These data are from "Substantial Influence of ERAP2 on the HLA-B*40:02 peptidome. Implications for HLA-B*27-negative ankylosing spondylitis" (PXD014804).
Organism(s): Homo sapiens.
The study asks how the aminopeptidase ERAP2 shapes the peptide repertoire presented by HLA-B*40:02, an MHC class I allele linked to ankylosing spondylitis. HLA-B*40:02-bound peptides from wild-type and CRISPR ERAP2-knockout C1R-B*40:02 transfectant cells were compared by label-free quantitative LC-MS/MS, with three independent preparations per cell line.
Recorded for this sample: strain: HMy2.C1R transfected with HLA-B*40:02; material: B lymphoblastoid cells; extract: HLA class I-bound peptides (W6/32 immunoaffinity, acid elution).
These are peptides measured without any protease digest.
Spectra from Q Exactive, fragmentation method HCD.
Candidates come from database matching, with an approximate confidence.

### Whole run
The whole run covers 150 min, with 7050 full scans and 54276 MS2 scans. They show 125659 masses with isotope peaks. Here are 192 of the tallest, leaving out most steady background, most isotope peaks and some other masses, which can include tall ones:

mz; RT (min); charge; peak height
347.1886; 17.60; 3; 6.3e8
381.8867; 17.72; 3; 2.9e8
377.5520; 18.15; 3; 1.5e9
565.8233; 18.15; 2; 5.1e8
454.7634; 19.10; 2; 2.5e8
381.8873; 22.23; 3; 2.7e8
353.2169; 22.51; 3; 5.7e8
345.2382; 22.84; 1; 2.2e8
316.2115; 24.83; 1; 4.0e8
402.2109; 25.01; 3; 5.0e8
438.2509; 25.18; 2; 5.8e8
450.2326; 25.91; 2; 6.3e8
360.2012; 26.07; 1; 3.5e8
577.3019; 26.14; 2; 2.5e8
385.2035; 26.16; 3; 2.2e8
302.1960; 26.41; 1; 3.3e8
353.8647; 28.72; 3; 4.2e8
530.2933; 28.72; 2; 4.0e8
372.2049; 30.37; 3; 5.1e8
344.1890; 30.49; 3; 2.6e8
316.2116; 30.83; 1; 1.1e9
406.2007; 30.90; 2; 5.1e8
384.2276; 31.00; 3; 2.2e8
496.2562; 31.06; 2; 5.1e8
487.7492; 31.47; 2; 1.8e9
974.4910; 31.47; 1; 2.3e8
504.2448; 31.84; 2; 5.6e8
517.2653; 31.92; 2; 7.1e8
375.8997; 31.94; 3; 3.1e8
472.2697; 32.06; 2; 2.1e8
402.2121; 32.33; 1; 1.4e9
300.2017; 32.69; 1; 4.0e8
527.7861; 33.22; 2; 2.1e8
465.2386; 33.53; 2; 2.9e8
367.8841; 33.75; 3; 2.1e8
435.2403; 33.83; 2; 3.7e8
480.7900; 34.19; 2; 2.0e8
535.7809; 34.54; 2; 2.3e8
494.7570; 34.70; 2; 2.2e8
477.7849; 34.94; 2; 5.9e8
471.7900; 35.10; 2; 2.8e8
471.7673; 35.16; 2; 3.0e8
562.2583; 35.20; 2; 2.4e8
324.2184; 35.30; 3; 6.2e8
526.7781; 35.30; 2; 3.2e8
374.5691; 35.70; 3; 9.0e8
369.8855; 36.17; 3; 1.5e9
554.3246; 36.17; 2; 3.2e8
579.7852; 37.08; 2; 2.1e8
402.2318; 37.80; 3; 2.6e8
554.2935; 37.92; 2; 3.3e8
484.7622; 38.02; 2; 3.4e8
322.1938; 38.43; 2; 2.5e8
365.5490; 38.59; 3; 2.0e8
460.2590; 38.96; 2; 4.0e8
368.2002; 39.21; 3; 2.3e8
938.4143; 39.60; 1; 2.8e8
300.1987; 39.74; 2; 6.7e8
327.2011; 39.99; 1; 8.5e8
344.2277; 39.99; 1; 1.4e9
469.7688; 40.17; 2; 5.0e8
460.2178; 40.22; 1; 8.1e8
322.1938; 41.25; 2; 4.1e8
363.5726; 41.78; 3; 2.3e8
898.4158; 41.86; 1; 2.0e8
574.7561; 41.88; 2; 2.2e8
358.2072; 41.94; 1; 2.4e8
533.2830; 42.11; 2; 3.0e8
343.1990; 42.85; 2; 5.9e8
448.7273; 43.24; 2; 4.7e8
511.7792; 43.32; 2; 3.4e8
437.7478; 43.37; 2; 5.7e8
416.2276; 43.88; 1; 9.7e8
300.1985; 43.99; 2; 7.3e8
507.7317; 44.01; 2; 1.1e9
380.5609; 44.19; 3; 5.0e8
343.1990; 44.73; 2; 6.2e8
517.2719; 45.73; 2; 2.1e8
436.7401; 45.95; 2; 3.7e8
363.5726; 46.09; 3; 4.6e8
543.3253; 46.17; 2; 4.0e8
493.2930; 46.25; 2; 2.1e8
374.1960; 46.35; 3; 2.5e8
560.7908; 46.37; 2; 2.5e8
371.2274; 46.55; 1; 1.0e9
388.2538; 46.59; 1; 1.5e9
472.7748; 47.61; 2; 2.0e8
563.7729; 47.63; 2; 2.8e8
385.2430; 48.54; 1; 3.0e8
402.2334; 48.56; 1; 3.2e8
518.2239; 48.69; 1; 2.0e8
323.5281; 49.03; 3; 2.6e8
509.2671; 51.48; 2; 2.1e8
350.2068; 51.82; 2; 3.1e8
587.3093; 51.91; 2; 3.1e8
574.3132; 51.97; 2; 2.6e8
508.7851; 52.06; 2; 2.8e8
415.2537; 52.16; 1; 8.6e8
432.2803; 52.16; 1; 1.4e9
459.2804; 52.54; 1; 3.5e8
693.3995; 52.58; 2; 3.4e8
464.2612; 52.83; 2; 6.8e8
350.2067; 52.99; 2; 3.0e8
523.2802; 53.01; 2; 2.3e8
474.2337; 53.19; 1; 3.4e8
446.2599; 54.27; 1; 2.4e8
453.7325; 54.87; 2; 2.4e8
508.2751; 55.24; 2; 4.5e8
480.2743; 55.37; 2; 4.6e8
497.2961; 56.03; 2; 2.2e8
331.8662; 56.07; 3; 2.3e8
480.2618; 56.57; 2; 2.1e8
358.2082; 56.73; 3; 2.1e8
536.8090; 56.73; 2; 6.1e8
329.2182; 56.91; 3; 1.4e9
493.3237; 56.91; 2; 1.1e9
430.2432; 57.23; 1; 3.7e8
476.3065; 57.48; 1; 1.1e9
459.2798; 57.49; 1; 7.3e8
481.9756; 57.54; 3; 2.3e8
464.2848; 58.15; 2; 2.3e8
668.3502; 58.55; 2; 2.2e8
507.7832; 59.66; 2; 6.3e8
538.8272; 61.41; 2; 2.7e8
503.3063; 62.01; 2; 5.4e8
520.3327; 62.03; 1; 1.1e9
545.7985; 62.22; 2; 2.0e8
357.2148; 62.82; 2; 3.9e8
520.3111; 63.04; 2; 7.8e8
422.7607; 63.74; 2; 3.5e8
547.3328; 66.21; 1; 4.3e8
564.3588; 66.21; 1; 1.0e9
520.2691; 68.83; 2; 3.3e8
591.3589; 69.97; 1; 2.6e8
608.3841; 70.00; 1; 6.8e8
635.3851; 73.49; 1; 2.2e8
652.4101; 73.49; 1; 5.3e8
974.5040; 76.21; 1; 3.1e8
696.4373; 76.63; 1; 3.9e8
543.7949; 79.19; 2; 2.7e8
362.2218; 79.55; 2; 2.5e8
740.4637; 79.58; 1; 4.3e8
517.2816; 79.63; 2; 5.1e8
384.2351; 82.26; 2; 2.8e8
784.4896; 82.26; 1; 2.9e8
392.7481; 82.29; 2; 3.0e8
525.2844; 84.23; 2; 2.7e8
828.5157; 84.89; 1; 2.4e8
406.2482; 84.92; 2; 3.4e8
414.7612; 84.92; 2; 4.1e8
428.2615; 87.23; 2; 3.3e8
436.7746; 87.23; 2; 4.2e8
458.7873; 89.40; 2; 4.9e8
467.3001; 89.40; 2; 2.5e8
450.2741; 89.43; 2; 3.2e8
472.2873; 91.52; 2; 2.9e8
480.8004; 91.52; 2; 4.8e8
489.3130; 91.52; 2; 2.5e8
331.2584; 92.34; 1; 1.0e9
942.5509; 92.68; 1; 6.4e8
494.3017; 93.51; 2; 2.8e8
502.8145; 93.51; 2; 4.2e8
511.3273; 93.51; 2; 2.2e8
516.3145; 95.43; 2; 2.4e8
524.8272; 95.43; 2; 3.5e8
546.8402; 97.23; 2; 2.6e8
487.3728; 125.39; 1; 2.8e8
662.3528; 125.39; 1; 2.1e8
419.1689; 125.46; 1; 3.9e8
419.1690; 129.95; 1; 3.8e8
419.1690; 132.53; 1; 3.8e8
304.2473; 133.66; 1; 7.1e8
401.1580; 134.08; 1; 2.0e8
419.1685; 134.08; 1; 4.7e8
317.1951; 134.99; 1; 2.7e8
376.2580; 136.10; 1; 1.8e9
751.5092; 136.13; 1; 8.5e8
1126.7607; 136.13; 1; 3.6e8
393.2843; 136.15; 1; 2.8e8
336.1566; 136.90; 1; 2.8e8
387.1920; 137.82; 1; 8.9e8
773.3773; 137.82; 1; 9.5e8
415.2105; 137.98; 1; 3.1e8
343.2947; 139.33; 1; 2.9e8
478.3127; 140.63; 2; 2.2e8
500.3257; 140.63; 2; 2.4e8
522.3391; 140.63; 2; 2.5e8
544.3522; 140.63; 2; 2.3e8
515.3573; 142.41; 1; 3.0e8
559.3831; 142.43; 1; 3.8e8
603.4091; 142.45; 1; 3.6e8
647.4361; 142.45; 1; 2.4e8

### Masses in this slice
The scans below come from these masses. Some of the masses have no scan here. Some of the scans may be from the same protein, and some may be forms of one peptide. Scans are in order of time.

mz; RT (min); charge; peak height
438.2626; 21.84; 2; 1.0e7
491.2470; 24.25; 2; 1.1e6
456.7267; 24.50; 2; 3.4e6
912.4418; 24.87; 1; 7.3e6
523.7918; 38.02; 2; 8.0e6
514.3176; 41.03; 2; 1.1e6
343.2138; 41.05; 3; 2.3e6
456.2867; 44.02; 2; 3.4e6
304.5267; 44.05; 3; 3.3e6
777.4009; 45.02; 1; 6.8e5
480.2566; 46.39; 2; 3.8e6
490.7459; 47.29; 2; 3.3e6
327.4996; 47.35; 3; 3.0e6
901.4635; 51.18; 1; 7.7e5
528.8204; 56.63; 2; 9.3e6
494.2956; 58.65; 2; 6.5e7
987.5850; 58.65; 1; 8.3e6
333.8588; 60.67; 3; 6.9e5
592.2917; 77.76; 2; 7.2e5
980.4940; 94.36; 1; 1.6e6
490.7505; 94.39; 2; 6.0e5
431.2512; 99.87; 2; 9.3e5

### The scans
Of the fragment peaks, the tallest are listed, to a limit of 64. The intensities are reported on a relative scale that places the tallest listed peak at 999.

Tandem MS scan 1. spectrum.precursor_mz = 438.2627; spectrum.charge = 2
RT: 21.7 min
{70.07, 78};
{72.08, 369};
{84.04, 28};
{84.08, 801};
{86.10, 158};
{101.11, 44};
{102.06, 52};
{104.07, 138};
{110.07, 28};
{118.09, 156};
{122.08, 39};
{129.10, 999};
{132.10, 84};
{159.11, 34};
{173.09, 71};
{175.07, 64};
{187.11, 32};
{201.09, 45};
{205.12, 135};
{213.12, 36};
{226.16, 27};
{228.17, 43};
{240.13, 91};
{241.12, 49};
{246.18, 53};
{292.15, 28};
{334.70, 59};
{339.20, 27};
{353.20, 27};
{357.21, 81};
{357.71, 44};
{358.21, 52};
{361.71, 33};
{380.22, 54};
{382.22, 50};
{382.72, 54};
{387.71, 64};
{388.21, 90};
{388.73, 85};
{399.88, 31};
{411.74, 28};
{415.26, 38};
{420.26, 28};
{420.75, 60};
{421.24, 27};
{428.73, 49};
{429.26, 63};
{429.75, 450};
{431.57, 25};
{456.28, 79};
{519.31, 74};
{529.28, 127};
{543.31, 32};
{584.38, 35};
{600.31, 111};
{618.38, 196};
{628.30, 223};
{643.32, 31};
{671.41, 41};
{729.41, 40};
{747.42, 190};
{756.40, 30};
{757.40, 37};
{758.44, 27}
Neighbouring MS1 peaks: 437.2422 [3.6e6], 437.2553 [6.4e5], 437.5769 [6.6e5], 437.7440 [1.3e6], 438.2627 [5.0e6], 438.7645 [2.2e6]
Peptide call: KEVKVSSV
Certainty: 0.99
Protein: Protein ELYS (AHCTF1, Q8WYP5)
Marked peaks:
ion	m/z
y1 +V	118.09
y2 +S	205.12
y3 +S	292.15
y5 +KV	519.31
y6 +V	618.38
y7 +E	747.42
b3 +KEV	357.21
b5 +KV	584.38
b6 +S	671.41
b7 +S	758.44
y2-H2O	187.11
y7-H2O	729.41
b2-H2O	240.13
b2-NH3	241.12
b3-H2O	339.20
a1	101.11
precursor-H2O++	429.26
precursor-NH3++	429.75
internal EVKV	456.28
Imm-V	72.08
Imm-E-H2O	84.04
Imm-K-NH3	84.08
Imm-E	102.06

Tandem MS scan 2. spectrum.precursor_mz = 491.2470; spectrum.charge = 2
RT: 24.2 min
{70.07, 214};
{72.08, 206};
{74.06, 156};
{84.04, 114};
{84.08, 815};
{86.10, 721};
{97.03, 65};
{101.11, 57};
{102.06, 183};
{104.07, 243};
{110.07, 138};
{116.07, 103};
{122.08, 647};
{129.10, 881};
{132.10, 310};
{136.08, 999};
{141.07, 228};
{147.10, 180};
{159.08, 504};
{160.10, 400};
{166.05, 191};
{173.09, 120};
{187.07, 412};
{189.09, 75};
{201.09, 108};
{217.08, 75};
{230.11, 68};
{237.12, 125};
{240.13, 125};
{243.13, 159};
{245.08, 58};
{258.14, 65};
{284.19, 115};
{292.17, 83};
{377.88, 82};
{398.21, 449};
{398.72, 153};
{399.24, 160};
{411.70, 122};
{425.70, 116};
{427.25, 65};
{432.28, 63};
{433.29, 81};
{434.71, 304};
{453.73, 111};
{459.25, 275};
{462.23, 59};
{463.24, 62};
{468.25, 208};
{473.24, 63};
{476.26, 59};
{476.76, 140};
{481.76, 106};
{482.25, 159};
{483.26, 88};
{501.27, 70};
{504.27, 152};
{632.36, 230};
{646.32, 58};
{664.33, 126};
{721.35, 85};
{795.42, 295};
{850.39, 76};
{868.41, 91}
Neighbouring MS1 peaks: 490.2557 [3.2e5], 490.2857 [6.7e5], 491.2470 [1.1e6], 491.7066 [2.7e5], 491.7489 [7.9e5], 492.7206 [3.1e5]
Peptide call: GEYKKDEL
Certainty: 0.99
Protein: Poly [ADP-ribose] polymerase tankyrase-2 (TNKS2, Q9H2K2) (or a close relative)
Marked peaks:
ion	m/z
y1 +L	132.10
y4 +KDE	504.27
y5 +K	632.36
y6 +Y	795.42
y6++	398.21
b2 +GE	187.07
b6	721.35
b7 +E	850.39
b7++	425.70
y2-H2O	243.13
y7-H2O++	453.73
a2	159.08
precursor-H2O++	482.25
Imm-E-H2O	84.04
Imm-K-NH3	84.08
Imm-L/I	86.10
Imm-K	101.11
Imm-E	102.06
Imm-Y	136.08

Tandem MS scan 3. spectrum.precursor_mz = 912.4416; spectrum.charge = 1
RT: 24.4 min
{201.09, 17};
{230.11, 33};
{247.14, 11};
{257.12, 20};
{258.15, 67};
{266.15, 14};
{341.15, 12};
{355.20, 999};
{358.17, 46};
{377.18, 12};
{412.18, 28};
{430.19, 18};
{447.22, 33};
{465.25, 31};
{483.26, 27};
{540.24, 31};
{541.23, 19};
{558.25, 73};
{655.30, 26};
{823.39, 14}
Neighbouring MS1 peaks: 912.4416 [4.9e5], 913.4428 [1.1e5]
Peptide call: AETQQPPAA
Certainty: 0.85
Lower-ranked matches: GDLGSQPPAA (0.15)
More than one peptide fits the precursor and some of the fragments.
Protein: Y-box-binding protein 1 (YBX1, P67809)
Marked peaks for the leading candidate:
ion	m/z
y3 +PAA	258.15
y4 +P	355.20
y5 +Q	483.26
b2 +AE	201.09
b4 +TQ	430.19
b5 +Q	558.25
b6 +P	655.30
b8 +PA	823.39
b4-H2O	412.18
b5-H2O	540.24
b5-NH3	541.23
internal TQ	230.11
internal QQ	257.12
internal PPA	266.15
internal TQQ	358.17

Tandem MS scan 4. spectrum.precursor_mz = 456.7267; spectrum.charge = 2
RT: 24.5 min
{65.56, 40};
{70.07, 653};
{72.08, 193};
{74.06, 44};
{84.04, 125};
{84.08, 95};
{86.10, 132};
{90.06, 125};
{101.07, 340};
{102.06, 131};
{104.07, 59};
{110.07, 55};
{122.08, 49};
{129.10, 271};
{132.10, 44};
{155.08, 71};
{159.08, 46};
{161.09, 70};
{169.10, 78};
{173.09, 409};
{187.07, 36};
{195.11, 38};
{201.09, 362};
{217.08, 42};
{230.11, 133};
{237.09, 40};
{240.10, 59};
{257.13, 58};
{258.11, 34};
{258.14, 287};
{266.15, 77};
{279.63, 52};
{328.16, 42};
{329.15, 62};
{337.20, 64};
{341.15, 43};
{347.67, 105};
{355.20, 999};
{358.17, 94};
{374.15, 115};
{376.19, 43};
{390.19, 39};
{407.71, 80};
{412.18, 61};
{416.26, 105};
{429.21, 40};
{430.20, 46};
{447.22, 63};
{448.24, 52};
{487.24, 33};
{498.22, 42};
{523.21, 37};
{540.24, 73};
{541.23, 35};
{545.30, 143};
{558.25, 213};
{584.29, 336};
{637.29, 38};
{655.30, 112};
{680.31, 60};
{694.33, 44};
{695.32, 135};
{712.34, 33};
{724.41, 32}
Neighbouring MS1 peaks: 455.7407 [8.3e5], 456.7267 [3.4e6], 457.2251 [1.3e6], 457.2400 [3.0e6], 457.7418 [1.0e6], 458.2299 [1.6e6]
Same neutral mass as scan 3, at another charge and at about the same time. Shared peaks include that scan's b2, b4, b5, b6, y3 and y4.
Peptide call: AETQQPPAA
Certainty: 0.85
Lower-ranked matches: GDLGSQPPAA (0.15)
More than one peptide fits the precursor and some of the fragments.
Protein: Y-box-binding protein 1 (YBX1, P67809)
Marked peaks for the leading candidate:
ion	m/z
y1 +A	90.06
y2 +A	161.09
y3 +P	258.14
y4 +P	355.20
b2 +AE	201.09
b4 +TQ	430.20
b5 +Q	558.25
b6 +P	655.30
b4-H2O	412.18
b5-H2O	540.24
b5-NH3	541.23
b6-H2O	637.29
a2	173.09
internal PA	169.10
internal PP	195.11
internal TQ	230.11
internal QQ	257.13
internal PPA	266.15
internal TQQ	358.17
Imm-P	70.07
Imm-T	74.06
Imm-E-H2O	84.04
Imm-Q	101.07
Imm-E	102.06

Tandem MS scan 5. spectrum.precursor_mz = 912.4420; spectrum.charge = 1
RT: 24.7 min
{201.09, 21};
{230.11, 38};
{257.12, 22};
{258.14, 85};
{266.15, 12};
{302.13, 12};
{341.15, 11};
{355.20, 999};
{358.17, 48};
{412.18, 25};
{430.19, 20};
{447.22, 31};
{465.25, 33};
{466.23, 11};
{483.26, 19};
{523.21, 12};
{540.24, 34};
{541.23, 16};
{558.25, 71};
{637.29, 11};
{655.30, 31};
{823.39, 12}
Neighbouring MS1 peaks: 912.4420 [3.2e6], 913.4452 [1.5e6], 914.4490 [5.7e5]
Same precursor as scan 3 and at about the same time. Recurring here: scan 3's b2, b4, b5, b6, b8, y3, y4 and y5.
Peptide call: AETQQPPAA
Certainty: 0.99
Protein: Y-box-binding protein 1 (YBX1, P67809)
Marked peaks:
ion	m/z
y3 +PAA	258.14
y4 +P	355.20
y5 +Q	483.26
b2 +AE	201.09
b3 +T	302.13
b4 +Q	430.19
b5 +Q	558.25
b6 +P	655.30
b8 +PA	823.39
y5-NH3	466.23
b4-H2O	412.18
b5-H2O	540.24
b5-NH3	541.23
b6-H2O	637.29
internal TQ	230.11
internal QQ	257.12
internal PPA	266.15
internal TQQ	358.17

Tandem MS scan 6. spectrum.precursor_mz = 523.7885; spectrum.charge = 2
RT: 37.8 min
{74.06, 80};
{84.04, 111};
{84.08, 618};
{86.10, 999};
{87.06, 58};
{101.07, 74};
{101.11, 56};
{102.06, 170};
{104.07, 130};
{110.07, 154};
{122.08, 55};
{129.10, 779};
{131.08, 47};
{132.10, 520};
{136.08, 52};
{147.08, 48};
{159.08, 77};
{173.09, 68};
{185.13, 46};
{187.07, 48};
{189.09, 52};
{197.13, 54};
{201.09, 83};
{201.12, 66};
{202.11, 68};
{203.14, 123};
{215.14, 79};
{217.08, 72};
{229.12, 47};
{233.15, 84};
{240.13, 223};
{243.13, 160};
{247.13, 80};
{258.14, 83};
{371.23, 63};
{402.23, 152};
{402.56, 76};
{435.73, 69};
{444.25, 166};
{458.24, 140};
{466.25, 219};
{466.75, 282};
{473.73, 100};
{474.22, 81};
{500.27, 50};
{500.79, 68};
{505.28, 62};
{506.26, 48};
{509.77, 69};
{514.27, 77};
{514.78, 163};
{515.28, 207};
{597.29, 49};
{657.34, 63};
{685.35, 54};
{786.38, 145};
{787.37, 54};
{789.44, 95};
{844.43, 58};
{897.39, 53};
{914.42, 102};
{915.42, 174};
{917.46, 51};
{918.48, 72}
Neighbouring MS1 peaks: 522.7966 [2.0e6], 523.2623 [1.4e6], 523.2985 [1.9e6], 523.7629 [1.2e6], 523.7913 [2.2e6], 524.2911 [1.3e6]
Peptide call: KESEKELAL
Certainty: 0.80
Protein: Cation-dependent mannose-6-phosphate receptor (M6PR, P20645), if the peptide is right
Marked peaks:
ion	m/z
y1 +L	132.10
y2 +A	203.14
y7	789.44
y8 +E	918.48
b2 +KE	258.14
b4 +SE	474.22
b7 +KEL	844.43
b8++ +A	458.24
y2-H2O	185.13
b2-H2O	240.13
a1	101.11
precursor-H2O++	514.78
precursor-NH3++	515.28
internal EKEL	500.27
Imm-E-H2O	84.04
Imm-K-NH3	84.08
Imm-L/I	86.10
Imm-E	102.06

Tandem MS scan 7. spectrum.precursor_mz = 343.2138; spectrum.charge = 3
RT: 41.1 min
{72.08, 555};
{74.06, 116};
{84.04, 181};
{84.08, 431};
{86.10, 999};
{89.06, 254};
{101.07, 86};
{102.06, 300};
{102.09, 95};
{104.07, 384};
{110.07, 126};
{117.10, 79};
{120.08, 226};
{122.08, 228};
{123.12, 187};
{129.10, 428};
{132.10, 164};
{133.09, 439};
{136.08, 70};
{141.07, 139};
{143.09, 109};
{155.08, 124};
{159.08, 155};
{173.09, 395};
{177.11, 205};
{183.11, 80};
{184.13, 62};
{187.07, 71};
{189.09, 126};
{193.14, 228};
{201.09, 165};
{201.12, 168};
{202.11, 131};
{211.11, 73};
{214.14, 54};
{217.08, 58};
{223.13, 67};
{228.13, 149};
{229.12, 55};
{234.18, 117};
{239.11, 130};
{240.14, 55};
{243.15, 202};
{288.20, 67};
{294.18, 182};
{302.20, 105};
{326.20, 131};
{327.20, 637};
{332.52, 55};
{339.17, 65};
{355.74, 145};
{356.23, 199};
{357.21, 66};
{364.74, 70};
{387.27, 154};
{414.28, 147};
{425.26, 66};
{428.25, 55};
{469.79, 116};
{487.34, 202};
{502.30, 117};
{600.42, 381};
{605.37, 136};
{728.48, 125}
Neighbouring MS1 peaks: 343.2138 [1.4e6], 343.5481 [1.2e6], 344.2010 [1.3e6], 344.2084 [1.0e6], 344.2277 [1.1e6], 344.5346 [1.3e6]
Peptide call: AEVQIARKL
Certainty: 0.99
Protein: Bcl-2-modifying factor (BMF, Q96LC9)
Marked peaks:
ion	m/z
y1 +L	132.10
y4 +ARK	487.34
y5 +I	600.42
y6 +Q	728.48
y6++	364.74
y7++ +V	414.28
b2 +AE	201.09
y6-NH3++	356.23
y8-H2O++	469.79
a2	173.09
Imm-V	72.08
Imm-E-H2O	84.04
Imm-K-NH3	84.08
Imm-L/I	86.10
Imm-Q	101.07
Imm-E	102.06

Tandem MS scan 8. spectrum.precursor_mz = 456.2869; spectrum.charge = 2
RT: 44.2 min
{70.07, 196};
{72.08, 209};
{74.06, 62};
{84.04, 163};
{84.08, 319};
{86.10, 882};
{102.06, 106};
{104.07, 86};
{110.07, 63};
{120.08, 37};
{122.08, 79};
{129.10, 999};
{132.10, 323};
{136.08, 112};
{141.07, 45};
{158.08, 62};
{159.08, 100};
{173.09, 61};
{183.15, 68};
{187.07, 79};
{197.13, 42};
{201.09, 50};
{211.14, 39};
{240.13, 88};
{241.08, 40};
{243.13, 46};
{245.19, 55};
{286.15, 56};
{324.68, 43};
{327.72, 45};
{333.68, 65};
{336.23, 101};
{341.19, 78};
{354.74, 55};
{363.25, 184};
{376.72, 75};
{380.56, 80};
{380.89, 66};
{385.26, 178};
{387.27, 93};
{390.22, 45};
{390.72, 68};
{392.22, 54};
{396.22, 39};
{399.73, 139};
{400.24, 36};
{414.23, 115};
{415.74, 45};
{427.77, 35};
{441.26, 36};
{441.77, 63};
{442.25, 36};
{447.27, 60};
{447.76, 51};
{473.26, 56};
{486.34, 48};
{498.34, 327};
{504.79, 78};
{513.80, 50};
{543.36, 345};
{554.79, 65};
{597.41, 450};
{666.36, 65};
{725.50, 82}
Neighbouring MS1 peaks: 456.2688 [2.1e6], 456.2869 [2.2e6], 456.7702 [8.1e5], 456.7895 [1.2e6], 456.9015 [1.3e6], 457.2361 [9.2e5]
Peptide call: GEKVIPRL
Certainty: 0.99
Protein: Deoxynucleotidyltransferase terminal-interacting protein 1 (DNTTIP1, Q9H147)
Marked peaks:
ion	m/z
y1 +L	132.10
y3 +PR	385.26
y4 +I	498.34
y5 +V	597.41
y6 +K	725.50
y6++	363.25
b2 +GE	187.07
b4 +KV	414.23
y6-NH3++	354.74
b4-H2O	396.22
a2	159.08
internal IP-CO	183.15
internal IP	211.14
Imm-P	70.07
Imm-V	72.08
Imm-E-H2O	84.04
Imm-K-NH3	84.08
Imm-L/I	86.10
Imm-E	102.06

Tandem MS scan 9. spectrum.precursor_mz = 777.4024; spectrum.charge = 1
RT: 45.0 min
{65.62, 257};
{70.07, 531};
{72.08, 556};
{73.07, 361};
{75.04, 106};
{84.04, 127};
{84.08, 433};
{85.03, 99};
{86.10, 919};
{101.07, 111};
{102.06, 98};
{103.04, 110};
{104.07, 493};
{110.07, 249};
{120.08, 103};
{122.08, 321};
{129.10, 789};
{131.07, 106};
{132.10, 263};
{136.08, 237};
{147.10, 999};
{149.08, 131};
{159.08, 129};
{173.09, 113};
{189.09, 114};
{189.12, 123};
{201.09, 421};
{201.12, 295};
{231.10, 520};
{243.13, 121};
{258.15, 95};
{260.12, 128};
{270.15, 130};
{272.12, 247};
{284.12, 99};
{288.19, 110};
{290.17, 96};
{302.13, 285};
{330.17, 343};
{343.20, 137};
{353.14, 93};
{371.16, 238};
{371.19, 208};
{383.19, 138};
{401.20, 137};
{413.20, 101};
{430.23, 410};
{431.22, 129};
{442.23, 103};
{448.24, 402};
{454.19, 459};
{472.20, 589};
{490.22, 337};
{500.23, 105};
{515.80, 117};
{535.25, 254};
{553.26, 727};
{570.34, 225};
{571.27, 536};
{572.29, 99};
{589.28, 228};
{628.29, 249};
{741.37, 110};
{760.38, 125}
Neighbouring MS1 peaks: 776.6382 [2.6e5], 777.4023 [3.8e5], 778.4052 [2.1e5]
Peptide call: TEVTGTGL
Certainty: 0.98
Protein: Protein ELYS (AHCTF1, Q8WYP5)
Marked peaks:
ion	m/z
y1 +L	132.10
y2 +G	189.12
y3 +T	290.17
y5 +TG	448.24
b2 +TE	231.10
b3 +V	330.17
b4 +T	431.22
b6 +GT	589.28
y5-H2O	430.23
b4-H2O	413.20
b6-H2O	571.27
b7-H2O	628.29
precursor-NH3	760.38
internal VTG	258.15
internal TGT	260.12
Imm-V	72.08
Imm-E-H2O	84.04
Imm-L/I	86.10
Imm-E	102.06

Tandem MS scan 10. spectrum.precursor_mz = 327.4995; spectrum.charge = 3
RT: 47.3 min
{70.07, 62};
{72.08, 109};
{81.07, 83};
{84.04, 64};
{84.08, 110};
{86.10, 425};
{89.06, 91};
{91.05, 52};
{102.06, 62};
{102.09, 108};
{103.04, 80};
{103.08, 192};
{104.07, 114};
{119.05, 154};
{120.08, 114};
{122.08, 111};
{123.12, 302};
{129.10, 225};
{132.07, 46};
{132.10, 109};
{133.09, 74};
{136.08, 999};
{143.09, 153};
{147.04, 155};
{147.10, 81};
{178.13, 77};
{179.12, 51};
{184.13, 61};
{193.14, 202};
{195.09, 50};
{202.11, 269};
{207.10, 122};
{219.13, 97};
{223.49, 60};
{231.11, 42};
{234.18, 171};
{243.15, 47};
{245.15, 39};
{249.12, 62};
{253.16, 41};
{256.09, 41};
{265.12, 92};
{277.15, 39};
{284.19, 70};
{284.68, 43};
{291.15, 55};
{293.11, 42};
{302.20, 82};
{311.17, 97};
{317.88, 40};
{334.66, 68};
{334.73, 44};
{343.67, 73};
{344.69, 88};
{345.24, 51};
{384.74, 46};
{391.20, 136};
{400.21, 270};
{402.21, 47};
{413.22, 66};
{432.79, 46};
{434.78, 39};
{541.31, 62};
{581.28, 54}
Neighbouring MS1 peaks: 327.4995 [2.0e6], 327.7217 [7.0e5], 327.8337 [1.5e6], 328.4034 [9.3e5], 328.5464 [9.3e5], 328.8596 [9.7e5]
Peptide call: YEFKGHSL
Certainty: 0.99
Protein: Poly [ADP-ribose] polymerase tankyrase-2 (TNKS2, Q9H2K2) (or a close relative)
Marked peaks:
ion	m/z
y1 +L	132.10
y2 +S	219.13
y4 +GH	413.22
y5 +K	541.31
y6++ +F	344.69
b2 +YE	293.11
y7-H2O++	400.21
a2	265.12
Imm-E-H2O	84.04
Imm-K-NH3	84.08
Imm-L/I	86.10
Imm-E	102.06
Imm-F	120.08
Imm-Y	136.08

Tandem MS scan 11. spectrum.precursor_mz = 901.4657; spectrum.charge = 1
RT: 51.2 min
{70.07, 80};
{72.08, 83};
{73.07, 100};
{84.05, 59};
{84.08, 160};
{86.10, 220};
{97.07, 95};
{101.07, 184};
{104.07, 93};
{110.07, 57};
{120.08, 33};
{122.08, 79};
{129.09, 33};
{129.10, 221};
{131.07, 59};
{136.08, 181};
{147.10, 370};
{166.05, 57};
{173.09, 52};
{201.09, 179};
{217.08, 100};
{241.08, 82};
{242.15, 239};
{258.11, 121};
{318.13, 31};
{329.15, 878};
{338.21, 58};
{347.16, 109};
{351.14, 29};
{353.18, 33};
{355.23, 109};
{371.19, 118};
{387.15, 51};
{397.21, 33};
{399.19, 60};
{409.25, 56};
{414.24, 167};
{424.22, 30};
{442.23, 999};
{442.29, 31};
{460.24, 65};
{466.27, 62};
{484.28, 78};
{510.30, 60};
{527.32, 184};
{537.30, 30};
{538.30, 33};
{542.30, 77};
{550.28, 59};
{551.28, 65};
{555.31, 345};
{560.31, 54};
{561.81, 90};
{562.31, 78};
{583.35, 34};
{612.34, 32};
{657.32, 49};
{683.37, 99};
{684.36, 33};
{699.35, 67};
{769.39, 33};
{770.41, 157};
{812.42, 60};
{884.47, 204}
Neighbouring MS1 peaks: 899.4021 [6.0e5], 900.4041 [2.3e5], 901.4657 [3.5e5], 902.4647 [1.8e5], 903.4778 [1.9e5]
Peptide call: AAEGLLQEA
Certainty: 0.60
Lower-ranked matches: AEQLIQEA (0.30)
More than one peptide fits the precursor and some of the fragments.
Marked peaks for the leading candidate:
ion	m/z
y3 +QEA	347.16
y4 +L	460.24
b4	329.15
b5 +L	442.23
b6 +L	555.31
b7 +Q	683.37
b8 +E	812.42
y2-H2O	201.09
y6-H2O	612.34
b5-H2O	424.22
b6-H2O	537.30
a5	414.24
a6	527.32
internal AEG	258.11
internal LQE-H2O	353.18
internal LLQ	355.23
internal LQE	371.19
internal LLQE	484.28
Imm-E-H2O	84.05
Imm-L/I	86.10
Imm-Q	101.07

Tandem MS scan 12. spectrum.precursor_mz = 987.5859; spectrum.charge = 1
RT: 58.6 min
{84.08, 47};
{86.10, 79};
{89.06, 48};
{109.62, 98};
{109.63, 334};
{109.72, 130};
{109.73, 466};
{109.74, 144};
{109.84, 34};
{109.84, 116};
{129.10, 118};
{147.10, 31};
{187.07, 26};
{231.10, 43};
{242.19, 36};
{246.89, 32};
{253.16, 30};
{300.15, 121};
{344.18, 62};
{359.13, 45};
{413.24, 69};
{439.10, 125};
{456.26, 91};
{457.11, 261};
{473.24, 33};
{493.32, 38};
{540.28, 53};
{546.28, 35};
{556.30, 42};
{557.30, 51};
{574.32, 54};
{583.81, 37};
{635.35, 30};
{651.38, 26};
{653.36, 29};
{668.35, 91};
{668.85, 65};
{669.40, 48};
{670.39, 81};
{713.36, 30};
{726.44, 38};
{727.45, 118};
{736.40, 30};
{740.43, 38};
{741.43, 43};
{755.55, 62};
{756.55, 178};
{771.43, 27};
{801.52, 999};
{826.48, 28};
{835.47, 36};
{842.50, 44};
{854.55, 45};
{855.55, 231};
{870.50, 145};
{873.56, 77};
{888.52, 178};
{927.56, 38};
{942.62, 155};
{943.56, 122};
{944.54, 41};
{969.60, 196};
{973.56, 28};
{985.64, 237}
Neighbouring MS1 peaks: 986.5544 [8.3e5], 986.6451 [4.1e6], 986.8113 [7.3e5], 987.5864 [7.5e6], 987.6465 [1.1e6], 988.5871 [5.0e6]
Peptide call: GEIRTITVV
Certainty: 0.99
Protein: Pre-mRNA-splicing factor RBM22 (RBM22, Q9NW64)
Marked peaks:
ion	m/z
y7	801.52
b2 +GE	187.07
b3 +I	300.15
b4 +R	456.26
b5 +T	557.30
b6 +I	670.39
b7 +T	771.43
b8 +V	870.50
b5-NH3	540.28
b6-NH3	653.36
a8	842.50
Imm-L/I	86.10

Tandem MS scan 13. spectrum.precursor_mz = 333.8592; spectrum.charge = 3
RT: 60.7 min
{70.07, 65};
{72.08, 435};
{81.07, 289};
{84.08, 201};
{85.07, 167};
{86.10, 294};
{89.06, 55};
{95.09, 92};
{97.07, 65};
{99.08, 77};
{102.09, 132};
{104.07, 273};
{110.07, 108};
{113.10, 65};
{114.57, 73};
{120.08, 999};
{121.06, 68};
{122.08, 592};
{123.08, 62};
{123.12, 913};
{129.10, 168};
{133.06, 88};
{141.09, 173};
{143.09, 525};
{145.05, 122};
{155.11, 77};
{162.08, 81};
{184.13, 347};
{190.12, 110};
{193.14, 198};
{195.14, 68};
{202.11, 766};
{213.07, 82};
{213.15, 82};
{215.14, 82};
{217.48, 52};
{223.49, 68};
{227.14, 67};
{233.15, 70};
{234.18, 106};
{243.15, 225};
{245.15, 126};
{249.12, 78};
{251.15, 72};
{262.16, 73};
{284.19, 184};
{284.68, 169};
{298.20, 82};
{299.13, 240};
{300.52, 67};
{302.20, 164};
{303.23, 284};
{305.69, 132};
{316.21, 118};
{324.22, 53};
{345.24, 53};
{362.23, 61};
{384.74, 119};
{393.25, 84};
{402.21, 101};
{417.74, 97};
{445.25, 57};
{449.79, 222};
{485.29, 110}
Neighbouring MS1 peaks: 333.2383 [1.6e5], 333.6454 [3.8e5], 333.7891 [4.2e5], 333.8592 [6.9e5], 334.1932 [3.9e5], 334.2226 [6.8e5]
Peptide call: FEIHINKV
Certainty: 0.85
Protein: Protein fantom (RPGRIP1L, Q68CZ1)
Marked peaks:
ion	m/z
y5++	305.69
y6++ +I	362.23
y7-H2O++	417.74
a2	249.12
Imm-V	72.08
Imm-K-NH3	84.08
Imm-L/I	86.10
Imm-H	110.07
Imm-F	120.08

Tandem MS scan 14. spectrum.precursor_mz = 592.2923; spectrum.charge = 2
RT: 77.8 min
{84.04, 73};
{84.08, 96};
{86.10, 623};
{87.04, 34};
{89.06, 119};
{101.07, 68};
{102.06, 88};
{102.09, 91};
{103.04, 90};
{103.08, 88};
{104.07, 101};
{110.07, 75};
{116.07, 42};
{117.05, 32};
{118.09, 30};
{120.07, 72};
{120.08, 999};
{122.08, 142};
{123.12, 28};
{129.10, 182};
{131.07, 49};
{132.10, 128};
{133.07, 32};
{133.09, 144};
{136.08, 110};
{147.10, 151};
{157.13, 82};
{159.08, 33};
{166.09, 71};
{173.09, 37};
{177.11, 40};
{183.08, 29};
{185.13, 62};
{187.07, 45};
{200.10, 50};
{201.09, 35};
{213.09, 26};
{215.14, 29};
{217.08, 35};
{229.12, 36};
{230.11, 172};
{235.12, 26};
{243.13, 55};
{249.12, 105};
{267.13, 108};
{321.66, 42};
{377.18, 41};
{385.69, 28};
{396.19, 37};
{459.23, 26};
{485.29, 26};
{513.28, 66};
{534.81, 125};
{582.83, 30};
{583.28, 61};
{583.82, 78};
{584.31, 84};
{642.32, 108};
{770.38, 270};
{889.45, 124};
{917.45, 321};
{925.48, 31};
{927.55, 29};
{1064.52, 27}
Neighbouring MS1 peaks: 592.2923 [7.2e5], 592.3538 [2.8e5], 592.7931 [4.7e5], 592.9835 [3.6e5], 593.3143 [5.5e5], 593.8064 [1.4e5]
Peptide call: RENIEQFFT
Certainty: 0.85
Protein: Leucine-rich repeat protein 1 (LRR1, Q96L50)
Marked peaks:
ion	m/z
y1 +T	120.07
y2 +F	267.13
b4	513.28
b5 +E	642.32
b5++	321.66
b6 +Q	770.38
b6++	385.69
b7 +F	917.45
b7++	459.23
b8 +F	1064.52
y1-H2O	102.06
y2-H2O	249.12
y3-H2O	396.19
b6-NH3++	377.18
a4	485.29
a7	889.45
precursor-H2O++	583.28
internal IE-CO	215.14
internal IE	243.13
Imm-E-H2O	84.04
Imm-L/I	86.10
Imm-Q	101.07
Imm-F	120.08

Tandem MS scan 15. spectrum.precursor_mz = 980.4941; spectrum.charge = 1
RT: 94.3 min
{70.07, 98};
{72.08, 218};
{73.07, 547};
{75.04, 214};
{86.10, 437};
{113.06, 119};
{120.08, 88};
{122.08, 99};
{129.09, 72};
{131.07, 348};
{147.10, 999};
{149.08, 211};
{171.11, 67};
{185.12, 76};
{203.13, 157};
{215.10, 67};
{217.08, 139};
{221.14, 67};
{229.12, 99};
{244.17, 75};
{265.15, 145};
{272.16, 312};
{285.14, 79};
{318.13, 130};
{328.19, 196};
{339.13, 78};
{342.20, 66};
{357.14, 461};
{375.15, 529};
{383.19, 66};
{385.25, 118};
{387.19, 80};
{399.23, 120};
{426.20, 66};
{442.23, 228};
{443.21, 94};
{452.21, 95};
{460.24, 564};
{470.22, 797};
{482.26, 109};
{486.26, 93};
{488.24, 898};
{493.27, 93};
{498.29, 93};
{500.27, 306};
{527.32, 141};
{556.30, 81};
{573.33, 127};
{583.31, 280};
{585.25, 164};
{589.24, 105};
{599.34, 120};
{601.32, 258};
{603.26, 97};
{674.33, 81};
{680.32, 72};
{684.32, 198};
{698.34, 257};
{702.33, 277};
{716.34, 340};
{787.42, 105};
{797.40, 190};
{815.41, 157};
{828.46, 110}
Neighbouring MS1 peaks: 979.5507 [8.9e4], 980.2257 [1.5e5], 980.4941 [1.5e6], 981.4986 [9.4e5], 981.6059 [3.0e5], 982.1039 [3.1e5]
Peptide call: SETGIIDVF
Certainty: 0.99
Protein: Neutral alpha-glucosidase AB (GANAB, Q14697)
Marked peaks:
ion	m/z
y2 +VF	265.15
y4 +ID	493.27
b2 +SE	217.08
b3 +T	318.13
b4 +G	375.15
b5 +I	488.24
b6 +I	601.32
b7 +D	716.34
b8 +V	815.41
b4-H2O	357.14
b5-H2O	470.22
b6-H2O	583.31
b7-H2O	698.34
b8-H2O	797.40
a5	460.24
a6	573.33
a8	787.42
internal GI	171.11
internal DV	215.10
internal ID	229.12
internal TGI	272.16
internal IDV	328.19
internal IID	342.20
internal GIID	399.23
Imm-V	72.08
Imm-L/I	86.10
Imm-F	120.08

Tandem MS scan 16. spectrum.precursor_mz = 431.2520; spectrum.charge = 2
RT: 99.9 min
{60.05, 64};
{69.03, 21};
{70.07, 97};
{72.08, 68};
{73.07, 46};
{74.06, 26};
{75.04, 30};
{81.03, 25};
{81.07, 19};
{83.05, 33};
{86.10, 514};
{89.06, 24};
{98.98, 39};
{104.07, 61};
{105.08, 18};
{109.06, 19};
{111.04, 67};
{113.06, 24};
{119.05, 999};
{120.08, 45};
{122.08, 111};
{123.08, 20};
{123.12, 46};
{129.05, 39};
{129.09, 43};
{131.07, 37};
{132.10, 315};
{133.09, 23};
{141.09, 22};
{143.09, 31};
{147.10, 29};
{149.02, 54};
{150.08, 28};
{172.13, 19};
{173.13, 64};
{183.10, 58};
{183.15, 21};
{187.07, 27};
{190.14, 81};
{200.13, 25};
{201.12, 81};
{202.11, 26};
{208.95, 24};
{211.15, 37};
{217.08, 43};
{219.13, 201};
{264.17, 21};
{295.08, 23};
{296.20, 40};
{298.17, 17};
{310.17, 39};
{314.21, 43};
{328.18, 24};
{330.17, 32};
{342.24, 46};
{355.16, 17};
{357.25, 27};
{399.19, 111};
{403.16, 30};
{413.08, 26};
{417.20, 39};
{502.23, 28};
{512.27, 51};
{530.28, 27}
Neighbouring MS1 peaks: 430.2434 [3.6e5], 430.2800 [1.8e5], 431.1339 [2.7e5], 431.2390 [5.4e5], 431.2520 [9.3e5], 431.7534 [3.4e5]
Peptide call: unidentified

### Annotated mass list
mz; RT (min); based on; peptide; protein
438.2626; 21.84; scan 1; KEVKVSSV; AHCTF1
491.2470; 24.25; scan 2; GEYKKDEL; TNKS2 (or a close relative)
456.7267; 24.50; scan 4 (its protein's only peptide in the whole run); AETQQPPAA; YBX1 (rests on one peptide)
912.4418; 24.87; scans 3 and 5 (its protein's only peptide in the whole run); AETQQPPAA; YBX1 (rests on one peptide)
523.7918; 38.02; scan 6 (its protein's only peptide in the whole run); KESEKELAL (uncertain); M6PR, if the peptide is right (rests on one peptide)
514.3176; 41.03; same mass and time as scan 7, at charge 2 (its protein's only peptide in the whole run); AEVQIARKL; BMF (rests on one peptide)
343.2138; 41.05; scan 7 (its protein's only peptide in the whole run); AEVQIARKL; BMF (rests on one peptide)
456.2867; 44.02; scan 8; GEKVIPRL; DNTTIP1
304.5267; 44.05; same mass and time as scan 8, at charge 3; GEKVIPRL; DNTTIP1
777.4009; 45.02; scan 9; TEVTGTGL; AHCTF1
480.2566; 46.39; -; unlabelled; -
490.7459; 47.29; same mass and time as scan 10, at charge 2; YEFKGHSL; TNKS2 (or a close relative)
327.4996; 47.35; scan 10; YEFKGHSL; TNKS2 (or a close relative)
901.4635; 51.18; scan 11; AAEGLLQEA (uncertain); -
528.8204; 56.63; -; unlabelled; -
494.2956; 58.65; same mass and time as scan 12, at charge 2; GEIRTITVV; RBM22
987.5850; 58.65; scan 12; GEIRTITVV; RBM22
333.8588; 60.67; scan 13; FEIHINKV; RPGRIP1L
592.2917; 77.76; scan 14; RENIEQFFT; LRR1
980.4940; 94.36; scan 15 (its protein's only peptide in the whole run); SETGIIDVF; GANAB (rests on one peptide)
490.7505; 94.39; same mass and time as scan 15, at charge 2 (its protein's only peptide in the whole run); SETGIIDVF; GANAB (rests on one peptide)
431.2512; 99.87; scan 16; unlabelled; -

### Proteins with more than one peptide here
- Scans 1 and 9: 2 peptides of Protein ELYS (AHCTF1, Q8WYP5). These scans cover residues 1860-1867 and 2239-2246 of its 2266 residues.
- Scans 2 and 10: 2 peptides of Poly [ADP-ribose] polymerase tankyrase-2 (TNKS2, Q9H2K2). These scans cover residues 174-181 and 328-335 of its 1166 residues. Each could also come from a close relative.